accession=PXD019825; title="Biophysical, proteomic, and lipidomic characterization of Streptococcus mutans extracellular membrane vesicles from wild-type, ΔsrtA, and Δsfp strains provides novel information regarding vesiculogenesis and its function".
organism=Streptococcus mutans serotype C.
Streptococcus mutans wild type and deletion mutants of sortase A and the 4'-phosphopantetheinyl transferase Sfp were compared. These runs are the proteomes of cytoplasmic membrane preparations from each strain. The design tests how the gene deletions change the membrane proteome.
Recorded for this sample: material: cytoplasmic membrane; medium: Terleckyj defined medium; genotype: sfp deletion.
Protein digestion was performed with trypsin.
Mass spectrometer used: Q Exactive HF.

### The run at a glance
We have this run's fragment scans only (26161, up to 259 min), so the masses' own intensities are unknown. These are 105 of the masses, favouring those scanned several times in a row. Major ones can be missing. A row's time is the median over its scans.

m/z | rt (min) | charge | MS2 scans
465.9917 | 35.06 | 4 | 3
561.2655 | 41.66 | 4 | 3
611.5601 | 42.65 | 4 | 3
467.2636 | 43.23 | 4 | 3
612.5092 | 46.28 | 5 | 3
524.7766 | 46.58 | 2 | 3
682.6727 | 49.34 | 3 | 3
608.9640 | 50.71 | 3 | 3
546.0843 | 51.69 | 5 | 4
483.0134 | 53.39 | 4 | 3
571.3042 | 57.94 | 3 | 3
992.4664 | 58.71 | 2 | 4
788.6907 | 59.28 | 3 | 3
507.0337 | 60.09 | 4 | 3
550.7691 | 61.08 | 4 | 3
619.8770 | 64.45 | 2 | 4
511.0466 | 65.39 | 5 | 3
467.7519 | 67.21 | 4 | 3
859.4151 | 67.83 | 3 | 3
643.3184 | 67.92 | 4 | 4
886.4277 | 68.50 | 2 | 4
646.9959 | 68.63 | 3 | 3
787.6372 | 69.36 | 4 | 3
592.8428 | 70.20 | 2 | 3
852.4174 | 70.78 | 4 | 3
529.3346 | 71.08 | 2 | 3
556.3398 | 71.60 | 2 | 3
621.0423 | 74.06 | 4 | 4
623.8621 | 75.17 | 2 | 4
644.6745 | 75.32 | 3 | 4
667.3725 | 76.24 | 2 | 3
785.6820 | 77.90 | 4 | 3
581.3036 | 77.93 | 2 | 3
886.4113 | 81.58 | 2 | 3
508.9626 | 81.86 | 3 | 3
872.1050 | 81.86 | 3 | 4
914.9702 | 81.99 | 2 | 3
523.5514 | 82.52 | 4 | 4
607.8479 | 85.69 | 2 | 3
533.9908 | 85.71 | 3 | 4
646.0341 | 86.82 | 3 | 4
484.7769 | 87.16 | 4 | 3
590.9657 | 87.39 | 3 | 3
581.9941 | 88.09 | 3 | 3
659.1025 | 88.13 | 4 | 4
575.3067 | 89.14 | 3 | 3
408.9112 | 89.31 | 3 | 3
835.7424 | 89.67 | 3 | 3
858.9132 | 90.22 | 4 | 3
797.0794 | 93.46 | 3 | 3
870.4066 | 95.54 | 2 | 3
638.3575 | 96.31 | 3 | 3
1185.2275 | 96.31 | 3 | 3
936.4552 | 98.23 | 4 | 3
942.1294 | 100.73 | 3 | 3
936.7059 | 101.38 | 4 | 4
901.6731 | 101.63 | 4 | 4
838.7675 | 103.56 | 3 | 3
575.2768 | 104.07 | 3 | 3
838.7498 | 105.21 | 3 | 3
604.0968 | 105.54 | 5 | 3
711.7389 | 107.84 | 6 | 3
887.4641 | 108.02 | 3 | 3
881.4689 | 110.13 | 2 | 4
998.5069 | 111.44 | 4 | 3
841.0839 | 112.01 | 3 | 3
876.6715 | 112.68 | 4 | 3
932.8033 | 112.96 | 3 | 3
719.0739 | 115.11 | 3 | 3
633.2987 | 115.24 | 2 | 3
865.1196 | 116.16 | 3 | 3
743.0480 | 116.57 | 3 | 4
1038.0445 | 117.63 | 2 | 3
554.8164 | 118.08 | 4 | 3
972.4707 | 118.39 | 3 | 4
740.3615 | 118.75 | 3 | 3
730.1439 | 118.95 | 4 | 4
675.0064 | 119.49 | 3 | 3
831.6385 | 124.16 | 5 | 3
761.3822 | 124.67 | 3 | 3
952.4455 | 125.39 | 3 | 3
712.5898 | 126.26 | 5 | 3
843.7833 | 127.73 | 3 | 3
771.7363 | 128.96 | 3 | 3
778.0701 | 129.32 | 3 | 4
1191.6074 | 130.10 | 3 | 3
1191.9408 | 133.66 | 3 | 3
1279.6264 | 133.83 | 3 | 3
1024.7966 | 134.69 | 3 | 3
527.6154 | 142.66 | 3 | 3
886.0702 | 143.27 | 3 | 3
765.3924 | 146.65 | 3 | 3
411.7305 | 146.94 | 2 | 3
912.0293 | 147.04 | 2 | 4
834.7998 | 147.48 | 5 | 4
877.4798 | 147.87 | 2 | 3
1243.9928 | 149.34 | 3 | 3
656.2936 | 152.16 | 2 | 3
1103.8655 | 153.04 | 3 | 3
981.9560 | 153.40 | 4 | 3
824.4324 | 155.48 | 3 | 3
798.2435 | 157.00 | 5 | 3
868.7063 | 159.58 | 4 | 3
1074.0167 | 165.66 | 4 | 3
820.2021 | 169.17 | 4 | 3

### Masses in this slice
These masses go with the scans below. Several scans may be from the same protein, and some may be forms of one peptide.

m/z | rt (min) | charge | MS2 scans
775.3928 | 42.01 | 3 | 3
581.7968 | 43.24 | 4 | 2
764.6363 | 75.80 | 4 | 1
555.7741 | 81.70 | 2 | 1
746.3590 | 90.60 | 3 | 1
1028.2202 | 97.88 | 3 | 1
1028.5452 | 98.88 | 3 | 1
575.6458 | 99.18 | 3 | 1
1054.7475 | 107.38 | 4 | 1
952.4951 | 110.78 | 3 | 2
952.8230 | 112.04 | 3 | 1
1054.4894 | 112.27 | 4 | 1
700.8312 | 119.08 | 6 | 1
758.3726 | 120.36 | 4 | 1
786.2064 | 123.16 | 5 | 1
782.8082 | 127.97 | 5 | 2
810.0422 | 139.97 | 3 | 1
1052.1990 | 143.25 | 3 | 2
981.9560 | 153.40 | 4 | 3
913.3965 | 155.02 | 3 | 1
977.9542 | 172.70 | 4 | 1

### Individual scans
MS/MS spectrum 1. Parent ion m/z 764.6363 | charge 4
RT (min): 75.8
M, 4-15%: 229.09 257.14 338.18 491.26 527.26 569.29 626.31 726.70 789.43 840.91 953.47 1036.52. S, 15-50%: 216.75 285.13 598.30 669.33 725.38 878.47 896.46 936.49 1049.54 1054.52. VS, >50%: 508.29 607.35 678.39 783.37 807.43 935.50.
Proposed peptide: HFELAANIGTPKDVEGVNNNGAEAVGLYR
Estimated probability: 99%
Explained peaks: 229.09 int(NN), 257.14 a2, 285.13 b2, 338.18 y2, 491.26 y4-17, 508.29 y4, 527.26 b4, 569.29 int(PKDVE), 598.30 b5, 607.35 y5, 626.31 int(PKDVEG), 669.33 b6, 678.39 y6, 726.70 b21^3+, 783.37 b7, 789.43 y7-18, 807.43 y7, 878.47 y8, 896.46 b8, 935.50 y9, 953.47 b9, 1036.52 b10-18, 1049.54 y10, 1054.52 b10

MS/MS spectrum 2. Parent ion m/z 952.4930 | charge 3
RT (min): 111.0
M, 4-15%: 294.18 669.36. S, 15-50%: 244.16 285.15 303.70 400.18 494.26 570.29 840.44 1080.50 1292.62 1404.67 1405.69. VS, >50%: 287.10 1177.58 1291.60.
Proposed peptide: NGDIVAVNGITGQVIINPTEDQIAEFK
Estimated probability: 90%
Explained peaks: 285.15 int(AVN), 287.10 b3, 294.18 y2, 400.18 b4, 494.26 y4, 570.29 b6, 669.36 b7, 1177.58 y10, 1291.60 y11

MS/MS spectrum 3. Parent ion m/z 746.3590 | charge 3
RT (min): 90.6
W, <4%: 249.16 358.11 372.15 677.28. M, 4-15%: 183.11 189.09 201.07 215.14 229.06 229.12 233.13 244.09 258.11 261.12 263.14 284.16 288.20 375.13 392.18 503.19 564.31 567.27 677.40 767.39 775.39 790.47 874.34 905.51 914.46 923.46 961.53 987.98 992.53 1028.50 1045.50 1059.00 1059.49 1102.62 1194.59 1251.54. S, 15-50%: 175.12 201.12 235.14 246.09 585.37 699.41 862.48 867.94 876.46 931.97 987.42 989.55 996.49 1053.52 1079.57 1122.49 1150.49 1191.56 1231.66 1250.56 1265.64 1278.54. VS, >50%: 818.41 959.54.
Proposed peptide: unidentified

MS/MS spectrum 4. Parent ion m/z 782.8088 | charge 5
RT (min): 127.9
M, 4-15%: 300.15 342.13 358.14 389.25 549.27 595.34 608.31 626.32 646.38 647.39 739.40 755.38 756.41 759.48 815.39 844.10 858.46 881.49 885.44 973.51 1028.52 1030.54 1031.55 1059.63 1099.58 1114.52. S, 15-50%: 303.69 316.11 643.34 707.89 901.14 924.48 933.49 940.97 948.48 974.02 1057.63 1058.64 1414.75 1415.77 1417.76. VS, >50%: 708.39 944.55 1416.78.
Proposed peptide: QKAVDTLGEEAAAVFDAHLMVLADPEMIGQIKETIR
Estimated probability: 60%
Explained peaks: 300.15 int(LGE), 316.11 int(GEE), 342.13 int(DPE), 358.14 int(PEM), 389.25 y3, 643.34 b6, 646.38 y5, 707.89 y12^2+, 739.40 b7-17, 756.41 y13-18^2+, 759.48 y6, 924.48 b9-18, 944.55 y8, 1057.63 y9

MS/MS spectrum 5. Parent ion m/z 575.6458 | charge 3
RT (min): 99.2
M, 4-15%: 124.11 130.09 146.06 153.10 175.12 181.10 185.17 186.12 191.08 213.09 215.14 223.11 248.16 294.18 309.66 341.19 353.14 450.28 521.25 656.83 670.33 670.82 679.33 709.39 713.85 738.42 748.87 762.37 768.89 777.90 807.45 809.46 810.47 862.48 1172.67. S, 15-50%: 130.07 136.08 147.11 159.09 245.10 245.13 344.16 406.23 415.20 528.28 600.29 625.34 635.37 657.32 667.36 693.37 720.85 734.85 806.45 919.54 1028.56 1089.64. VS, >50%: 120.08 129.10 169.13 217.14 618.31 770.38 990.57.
Proposed peptide: IMFPM[Oxidation]VALLNEFRK
Estimated probability: 99%
Explained peaks: 120.08 immonium F, 129.10 y1-18, 130.09 y1-17, 147.11 y1, 217.14 a2, 245.13 b2, 344.16 int(PM[Oxidation]V), 415.20 int(PM[Oxidation]VA), 450.28 y3, 528.28 int(PM[Oxidation]VAL), 635.37 y11-64^2+, 667.36 y11^2+, 693.37 y5, 806.45 y6, 919.54 y7, 990.57 y8, 1089.64 y9

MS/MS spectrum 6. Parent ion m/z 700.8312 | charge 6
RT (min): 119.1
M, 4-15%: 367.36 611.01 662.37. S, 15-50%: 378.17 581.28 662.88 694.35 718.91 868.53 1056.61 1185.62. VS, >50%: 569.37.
Proposed peptide: TEFLYMDSQDFPTEDEQYEAYKAVLEGMNGKPVVVR via the M+1 peak
Estimated probability: 45%
Other contenders: TEFLYMDSQ[Deamidated]DFPTEDEQYEAYKAVLEGMNGKPVVVR [5%]; TEFLYMDSQDFPTEDEQ[Deamidated]YEAYKAVLEGMNGKPVVVR [5%]
Explained peaks, taking the likeliest candidate: 378.17 b3, 569.37 y5, 611.01 y17^3+, 868.53 y8, 1056.61 y10, 1185.62 y11

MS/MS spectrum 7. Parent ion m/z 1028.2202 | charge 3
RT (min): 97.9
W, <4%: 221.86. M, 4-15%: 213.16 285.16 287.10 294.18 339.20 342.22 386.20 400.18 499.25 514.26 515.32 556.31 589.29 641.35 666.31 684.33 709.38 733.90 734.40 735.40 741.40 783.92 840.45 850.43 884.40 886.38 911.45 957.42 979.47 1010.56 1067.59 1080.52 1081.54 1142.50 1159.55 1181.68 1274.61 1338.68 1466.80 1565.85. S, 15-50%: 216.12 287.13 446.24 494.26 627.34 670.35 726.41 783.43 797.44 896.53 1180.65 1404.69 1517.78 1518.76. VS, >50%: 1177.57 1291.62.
Against scan 2, the neutral mass is about 227.18 Da heavier. Shared peaks include that scan's y2, y4, y10 and y11. Moved by the same mass: that scan's b7 to 896.53 (b9 here).
Proposed peptide: VKNGDIVAVNGITGQVIINPTEDQIAEFK
Estimated probability: 99%
Explained peaks: 213.16 int(IV), 285.16 int(AVN), 287.10 int(NGD), 287.13 int(TGQ), 294.18 y2, 342.22 b3, 386.20 int(NGIT), 494.26 y4, 514.26 b5, 589.29 y10^2+, 627.34 b6, 641.35 b13^2+, 709.38 b7-17, 726.41 b7, 733.90 b15^2+, 734.40 b15^2+ iso1, 735.40 y6, 783.43 b16^2+, 797.44 b8, 850.43 y7, 896.53 b9, 979.47 y8, 1010.56 b10, 1067.59 b11, 1080.52 y9, 1159.55 y10-18, 1177.57 y10, 1180.65 b12, 1274.61 y11-17, 1291.62 y11, 1404.69 y12, 1466.80 b15, 1517.78 y13, 1565.85 b16

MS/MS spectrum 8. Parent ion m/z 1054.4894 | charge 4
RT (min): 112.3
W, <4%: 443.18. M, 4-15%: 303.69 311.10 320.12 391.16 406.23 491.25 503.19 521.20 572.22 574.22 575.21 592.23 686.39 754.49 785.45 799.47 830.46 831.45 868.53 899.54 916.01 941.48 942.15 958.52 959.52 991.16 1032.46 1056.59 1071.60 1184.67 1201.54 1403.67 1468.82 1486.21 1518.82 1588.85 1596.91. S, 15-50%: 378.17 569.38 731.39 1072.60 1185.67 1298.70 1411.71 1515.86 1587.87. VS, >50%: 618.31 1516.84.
Proposed peptide: TEFLYM[Oxidation]DSQDFPTEDEQYEAYKAVLEGMNGKPVVVR
Estimated probability: 90%
Explained peaks: 378.17 b3, 391.16 int(QDF), 443.18 int(PTED), 491.25 b4, 569.38 y5, 572.22 int(PTEDE), 754.49 y7, 868.53 y8, 916.01 y17^2+, 941.48 y25^3+, 1056.59 y10, 1298.70 y12, 1411.71 y25^2+, 1468.82 y14, 1596.91 y15

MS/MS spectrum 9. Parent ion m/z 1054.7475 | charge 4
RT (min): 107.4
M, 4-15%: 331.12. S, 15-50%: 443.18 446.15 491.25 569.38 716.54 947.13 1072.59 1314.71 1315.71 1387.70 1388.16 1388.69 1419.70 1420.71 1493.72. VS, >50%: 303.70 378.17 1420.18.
Proposed peptide: TEFLYMDSQDFPTEDEQYEAYKAVLEGM[Oxidation]NGKPVVVR via the M+1 peak
Estimated probability: 55%
Explained peaks: 331.12 int(DSQ), 378.17 b3, 443.18 int(PTED), 446.15 int(DSQD), 491.25 b4, 569.38 y5, 1072.59 y10, 1314.71 y12, 1315.71 y12 iso1, 1387.70 y25-64^2+, 1419.70 y25^2+

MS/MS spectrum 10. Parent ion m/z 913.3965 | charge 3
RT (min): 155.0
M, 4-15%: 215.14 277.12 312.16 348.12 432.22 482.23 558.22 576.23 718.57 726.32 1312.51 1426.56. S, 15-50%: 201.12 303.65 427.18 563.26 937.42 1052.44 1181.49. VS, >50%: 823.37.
Proposed peptide: EVTDMFVTLFENMEDNPYMQER
Estimated probability: 90%
Explained peaks: 201.12 a2, 215.14 int(TL), 277.12 int(FE), 312.16 b3-18, 348.12 int(TDM), 427.18 b4-18, 432.22 y3, 558.22 b5-18, 563.26 y4, 576.23 b5, 726.32 y5, 823.37 y6, 937.42 y7, 1052.44 y8, 1181.49 y9, 1312.51 y10, 1426.56 y11

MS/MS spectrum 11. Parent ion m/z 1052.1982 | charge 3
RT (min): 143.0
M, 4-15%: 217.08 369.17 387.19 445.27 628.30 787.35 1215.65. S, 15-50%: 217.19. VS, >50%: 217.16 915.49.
Proposed peptide: AVDTLGEEAAAVFDAHLMVLADPEMIGQIK
Estimated probability: 60%
Explained peaks: 217.08 int(DT), 369.17 b4-18, 387.19 b4, 445.27 y4, 915.49 y8

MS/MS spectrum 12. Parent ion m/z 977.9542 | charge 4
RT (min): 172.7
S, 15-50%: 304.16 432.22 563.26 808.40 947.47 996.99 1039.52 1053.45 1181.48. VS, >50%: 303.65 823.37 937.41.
Relative to scan 10, the neutral mass is about 1170.62 Da heavier. Shared peaks include scan 10's y3, y4, y6, y7 and y9.
Proposed peptide: TKEVNAESALKEVTDMFVTLFENMEDNPYMQER
Estimated probability: 90%
Explained peaks: 304.16 y2, 432.22 y3, 563.26 y4, 808.40 b15^2+, 823.37 y6, 937.41 y7, 947.47 b17^2+, 996.99 b18^2+, 1181.48 y9

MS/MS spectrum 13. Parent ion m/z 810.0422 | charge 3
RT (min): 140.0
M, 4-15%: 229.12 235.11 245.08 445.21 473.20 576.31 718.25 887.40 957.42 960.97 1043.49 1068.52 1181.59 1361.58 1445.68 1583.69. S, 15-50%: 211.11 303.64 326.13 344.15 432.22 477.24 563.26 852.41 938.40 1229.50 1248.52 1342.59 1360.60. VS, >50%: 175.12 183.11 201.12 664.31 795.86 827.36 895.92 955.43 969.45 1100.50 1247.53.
Proposed peptide: EVDFFSIGTNDLIQYTMAADR with a sodium ion in place of a proton (+21.982 Da) (unlocalised)
Estimated probability: 90%
Explained peaks: 175.12 y1, 201.12 a2, 211.11 b2-18, 229.12 b2, 235.11 int(FS), 326.13 b3-18, 344.15 b3, 432.22 y4, 473.20 b4-18, 563.26 y5, 664.31 y6, 795.86 y14^2+, 827.36 y7, 852.41 y15^2+, 887.40 y16-17^2+, 895.92 y16^2+, 938.40 y8-17, 955.43 y8, 969.45 y17^2+, 1068.52 y9, 1100.50 y19^2+, 1181.59 y10, 1229.50 b11-18, 1247.53 b11, 1342.59 b12-18, 1360.60 b12

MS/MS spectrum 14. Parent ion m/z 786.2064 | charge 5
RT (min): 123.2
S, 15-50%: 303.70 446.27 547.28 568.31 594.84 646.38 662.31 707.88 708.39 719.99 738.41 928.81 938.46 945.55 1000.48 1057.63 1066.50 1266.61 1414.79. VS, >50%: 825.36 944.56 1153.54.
Proposed peptide: QKAVDTLGEEAAAVFDAHLM[Oxidation]VLADPEMIGQIKETIR via the M+1 peak
Estimated probability: 60%
Explained peaks: 594.84 y10^2+, 646.38 y5, 707.88 y12^2+, 708.39 y12^2+ iso1, 738.41 b7-18, 928.81 y25^3+, 944.56 y8, 1057.63 y9, 1266.61 b13-18, 1414.79 y12

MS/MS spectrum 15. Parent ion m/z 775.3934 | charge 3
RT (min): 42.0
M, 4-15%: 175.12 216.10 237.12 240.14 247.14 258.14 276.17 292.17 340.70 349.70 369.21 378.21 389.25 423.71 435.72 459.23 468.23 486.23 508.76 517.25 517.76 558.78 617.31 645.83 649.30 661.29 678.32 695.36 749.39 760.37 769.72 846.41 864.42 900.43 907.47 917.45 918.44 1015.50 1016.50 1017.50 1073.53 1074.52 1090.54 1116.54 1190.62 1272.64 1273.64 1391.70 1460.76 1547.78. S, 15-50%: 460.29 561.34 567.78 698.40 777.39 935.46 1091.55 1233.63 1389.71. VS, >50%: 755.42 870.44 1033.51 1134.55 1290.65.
Proposed peptide: unidentified

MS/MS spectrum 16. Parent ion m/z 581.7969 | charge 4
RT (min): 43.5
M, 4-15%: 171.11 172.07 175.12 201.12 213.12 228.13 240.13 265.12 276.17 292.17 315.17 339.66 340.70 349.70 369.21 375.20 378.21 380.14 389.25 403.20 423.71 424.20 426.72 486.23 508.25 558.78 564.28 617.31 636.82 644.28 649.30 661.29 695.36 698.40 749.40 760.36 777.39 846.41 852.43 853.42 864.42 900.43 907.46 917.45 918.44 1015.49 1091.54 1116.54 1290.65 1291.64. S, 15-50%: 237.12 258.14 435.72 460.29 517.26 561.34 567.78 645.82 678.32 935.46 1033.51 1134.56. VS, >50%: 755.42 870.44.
Proposed peptide: unknown

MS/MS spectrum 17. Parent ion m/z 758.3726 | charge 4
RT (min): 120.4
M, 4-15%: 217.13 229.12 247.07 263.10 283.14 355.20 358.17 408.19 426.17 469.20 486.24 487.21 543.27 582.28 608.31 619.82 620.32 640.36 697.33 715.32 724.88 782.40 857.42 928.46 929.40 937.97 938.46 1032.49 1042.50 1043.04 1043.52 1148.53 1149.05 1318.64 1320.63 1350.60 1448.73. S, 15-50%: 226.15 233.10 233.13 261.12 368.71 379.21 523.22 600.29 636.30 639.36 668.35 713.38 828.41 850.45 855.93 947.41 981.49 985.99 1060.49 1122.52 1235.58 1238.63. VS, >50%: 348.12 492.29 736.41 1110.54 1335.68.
Proposed peptide: TMDIGGDKELPYFDLPKEMNPFLGFR
Estimated probability: 99%
Explained peaks: 226.15 int(PK), 229.12 int(DI), 233.10 b2, 233.13 int(PY-28), 247.07 int(MD), 261.12 int(PY), 263.10 int(FD), 348.12 b3, 355.20 int(PKE), 358.17 int(GGDK), 368.71 y6^2+, 379.21 y3, 408.19 int(PYF), 426.17 int(YFD), 486.24 int(PKEM), 492.29 y4, 523.22 int(PYFD), 619.82 y10^2+, 620.32 y10^2+ iso1, 636.30 int(PYFDL), 639.36 y5, 668.35 y11^2+, 697.33 int(PKEMNP), 724.88 y12^2+, 736.41 y6, 782.40 y13^2+, 850.45 y7, 855.93 y14^2+, 857.42 y22^3+, 928.46 y15-18^2+, 929.40 b9-18, 947.41 b9, 981.49 y8, 985.99 y16^2+, 1032.49 a10, 1060.49 b10, 1110.54 y9, 1238.63 y10, 1335.68 y11

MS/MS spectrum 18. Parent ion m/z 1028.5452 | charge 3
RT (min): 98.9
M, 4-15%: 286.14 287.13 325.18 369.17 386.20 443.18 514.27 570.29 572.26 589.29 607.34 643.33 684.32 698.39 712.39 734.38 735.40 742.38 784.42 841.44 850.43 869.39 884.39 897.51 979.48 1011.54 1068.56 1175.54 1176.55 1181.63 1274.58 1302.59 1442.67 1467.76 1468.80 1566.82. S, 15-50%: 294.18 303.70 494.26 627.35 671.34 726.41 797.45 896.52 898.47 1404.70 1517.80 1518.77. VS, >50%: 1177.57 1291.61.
Compared with scan 7, the neutral mass is about 0.97 Da heavier. Recurring here: scan 7's y6, y7, y8, y10, y10^2+, y11, y12 and y13. Moved by the same mass, divided by the ion's charge: scan 7's b10 to 1011.54, b11 to 1068.56, b12 to 1181.63, b15 to 1467.76, b15^2+ to 734.38.
Proposed peptide: VKNGDIVAVN[Deamidated]GITGQVIINPTEDQIAEFK
Estimated probability: 98%
Explained peaks: 286.14 int(GDI), 287.13 int(TGQ), 294.18 y2, 325.18 b3-17, 386.20 int(TGQV), 443.18 int(PTED), 494.26 y4, 514.27 b5, 589.29 y10^2+, 607.34 y5, 627.35 b6, 684.32 int(PTEDQI), 726.41 b7, 734.38 b15^2+, 735.40 y6, 797.45 b8, 850.43 y7, 896.52 b9, 979.48 y8, 1011.54 b10, 1068.56 b11, 1177.57 y10, 1181.63 b12, 1274.58 y11-17, 1291.61 y11, 1404.70 y12, 1467.76 b15, 1517.80 y13, 1566.82 b16

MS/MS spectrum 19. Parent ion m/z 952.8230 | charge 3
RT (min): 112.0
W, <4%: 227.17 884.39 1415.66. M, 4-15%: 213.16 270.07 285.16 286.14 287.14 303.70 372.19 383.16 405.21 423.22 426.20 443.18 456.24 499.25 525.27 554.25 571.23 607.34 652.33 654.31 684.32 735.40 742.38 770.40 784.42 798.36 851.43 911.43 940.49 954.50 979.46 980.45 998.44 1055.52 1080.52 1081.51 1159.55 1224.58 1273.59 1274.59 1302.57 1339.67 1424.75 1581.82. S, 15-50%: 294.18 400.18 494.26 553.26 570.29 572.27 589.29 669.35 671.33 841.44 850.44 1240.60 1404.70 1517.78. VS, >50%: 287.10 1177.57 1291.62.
Relative to scan 2, this peptide measures about 0.99 Da heavier. Recurring here: that scan's b3, b4, b6, b7, y2, y4, y10 and y11.
Proposed peptide: NGDIVAVN[Deamidated]GITGQVIINPTEDQIAEFK
Estimated probability: 95%
Explained peaks: 213.16 int(IV), 227.17 int(II), 270.07 b3-17, 285.16 int(GQV), 286.14 int(GDI), 287.10 b3, 287.14 int(TGQ), 294.18 y2, 372.19 a4, 383.16 b4-17, 400.18 b4, 405.21 y3-18, 423.22 y3, 443.18 int(PTED), 494.26 y4, 499.25 b5, 553.26 b6-17, 570.29 b6, 571.23 int(PTEDQ), 589.29 y10^2+, 607.34 y5, 652.33 b7-17, 669.35 b7, 735.40 y6, 850.44 y7, 954.50 b10, 979.46 y8, 1055.52 b11, 1080.52 y9, 1159.55 y10-18, 1177.57 y10, 1240.60 b13, 1273.59 y11-18, 1274.59 y11-17, 1291.62 y11, 1339.67 b14, 1404.70 y12, 1517.78 y13

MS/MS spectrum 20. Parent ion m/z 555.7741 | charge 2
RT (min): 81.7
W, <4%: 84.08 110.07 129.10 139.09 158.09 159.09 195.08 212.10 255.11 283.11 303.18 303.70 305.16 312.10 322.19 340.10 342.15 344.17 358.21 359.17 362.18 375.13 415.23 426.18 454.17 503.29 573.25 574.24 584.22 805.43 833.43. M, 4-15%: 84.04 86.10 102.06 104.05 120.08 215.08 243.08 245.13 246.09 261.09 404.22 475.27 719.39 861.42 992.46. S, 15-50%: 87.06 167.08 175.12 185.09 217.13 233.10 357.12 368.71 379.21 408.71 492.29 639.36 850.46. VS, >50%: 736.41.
Against scan 17, the neutral mass is about 1919.93 Da lighter. The peaks in common include scan 17's y3, y4, y5, y6, y6^2+ and y7.
Proposed peptide: EMNPFLGFR
Estimated probability: 99%
Explained peaks: 84.04 immonium E-18, 86.10 immonium L/I, 87.06 immonium N, 102.06 a1, 104.05 immonium M, 120.08 immonium F, 158.09 y1-17, 175.12 y1, 212.10 int(NP), 217.13 int(PF-28), 233.10 a2, 243.08 b2-18, 245.13 int(PF), 246.09 int(MN), 261.09 b2, 305.16 y2-17, 322.19 y2, 357.12 b3-18, 358.21 int(PFL), 359.17 int(NPF), 362.18 y3-17, 368.71 y6^2+, 375.13 b3, 379.21 y3, 415.23 int(PFLG), 454.17 b4-18, 475.27 y4-17, 492.29 y4, 639.36 y5, 719.39 y6-17, 736.41 y6, 833.43 y7-17, 850.46 y7

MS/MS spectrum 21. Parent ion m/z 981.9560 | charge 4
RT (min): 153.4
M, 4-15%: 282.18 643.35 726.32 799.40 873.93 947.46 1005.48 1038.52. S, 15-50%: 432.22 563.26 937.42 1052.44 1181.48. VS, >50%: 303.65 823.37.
Compared with scan 12, the neutral mass is about 16.01 Da heavier. Recurring here: that scan's b17^2+, y3, y4, y6, y7 and y9.
Proposed peptide: TKEVNAESALKEVTDMFVTLFENM[Oxidation]EDNPYMQER
Estimated probability: 85%
Explained peaks: 432.22 y3, 563.26 y4, 643.35 b6, 726.32 y5, 799.40 b15-18^2+, 823.37 y6, 873.93 b16^2+, 937.42 y7, 947.46 b17^2+, 1038.52 b19-18^2+, 1052.44 y8, 1181.48 y9

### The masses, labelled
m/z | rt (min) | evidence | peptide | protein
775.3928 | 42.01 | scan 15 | no label | -
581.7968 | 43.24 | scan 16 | no label | -
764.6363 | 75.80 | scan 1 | HFELAANIGTPKDVEGVNNNGAEAVGLYR | ptsI
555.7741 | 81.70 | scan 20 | EMNPFLGFR | ptsI
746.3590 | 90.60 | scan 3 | no label | -
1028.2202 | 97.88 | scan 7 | VKNGDIVAVNGITGQVIINPTEDQIAEFK | ptsI
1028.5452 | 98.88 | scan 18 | VKNGDIVAVN[Deamidated]GITGQVIINPTEDQIAEFK | ptsI
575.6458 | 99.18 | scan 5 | IMFPM[Oxidation]VALLNEFRK | ptsI
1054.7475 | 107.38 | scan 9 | TEFLYMDSQDFPTEDEQYEAYKAVLEGM[Oxidation]NGKPVVVR via the M+1 peak (uncertain) | ptsI, if the peptide is right
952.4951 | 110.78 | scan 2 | NGDIVAVNGITGQVIINPTEDQIAEFK | ptsI
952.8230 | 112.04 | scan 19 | NGDIVAVN[Deamidated]GITGQVIINPTEDQIAEFK | ptsI
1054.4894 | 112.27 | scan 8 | TEFLYM[Oxidation]DSQDFPTEDEQYEAYKAVLEGMNGKPVVVR | ptsI
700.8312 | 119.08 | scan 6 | TEFLYMDSQDFPTEDEQYEAYKAVLEGMNGKPVVVR via the M+1 peak (only a guess) | ptsI, if the peptide is right
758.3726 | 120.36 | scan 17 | TMDIGGDKELPYFDLPKEMNPFLGFR | ptsI
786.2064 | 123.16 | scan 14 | QKAVDTLGEEAAAVFDAHLM[Oxidation]VLADPEMIGQIKETIR via the M+1 peak (uncertain) | ptsI, if the peptide is right
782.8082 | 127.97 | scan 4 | QKAVDTLGEEAAAVFDAHLMVLADPEMIGQIKETIR (uncertain) | ptsI, if the peptide is right
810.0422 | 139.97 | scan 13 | EVDFFSIGTNDLIQYTMAADR and a sodium ion in place of a proton (+21.982 Da), position not fixed by the fragments | ptsI
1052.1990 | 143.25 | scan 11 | AVDTLGEEAAAVFDAHLMVLADPEMIGQIK (uncertain) | ptsI, if the peptide is right
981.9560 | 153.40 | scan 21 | TKEVNAESALKEVTDMFVTLFENM[Oxidation]EDNPYMQER | ptsI
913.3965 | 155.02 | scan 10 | EVTDMFVTLFENMEDNPYMQER | ptsI
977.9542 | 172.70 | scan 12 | TKEVNAESALKEVTDMFVTLFENMEDNPYMQER | ptsI

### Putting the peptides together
- Scans 1, 2, 5, 7, 8, 10, 12, 13, 17, 18, 19, 20 and 21: 10 peptides of Phosphoenolpyruvate-protein phosphotransferase (ptsI, P45595). These scans cover residues 96-128, 214-242, 270-360, 392-405 and 449-469 of its 577 residues. Scans 4, 6, 9, 11 and 14 may belong here too.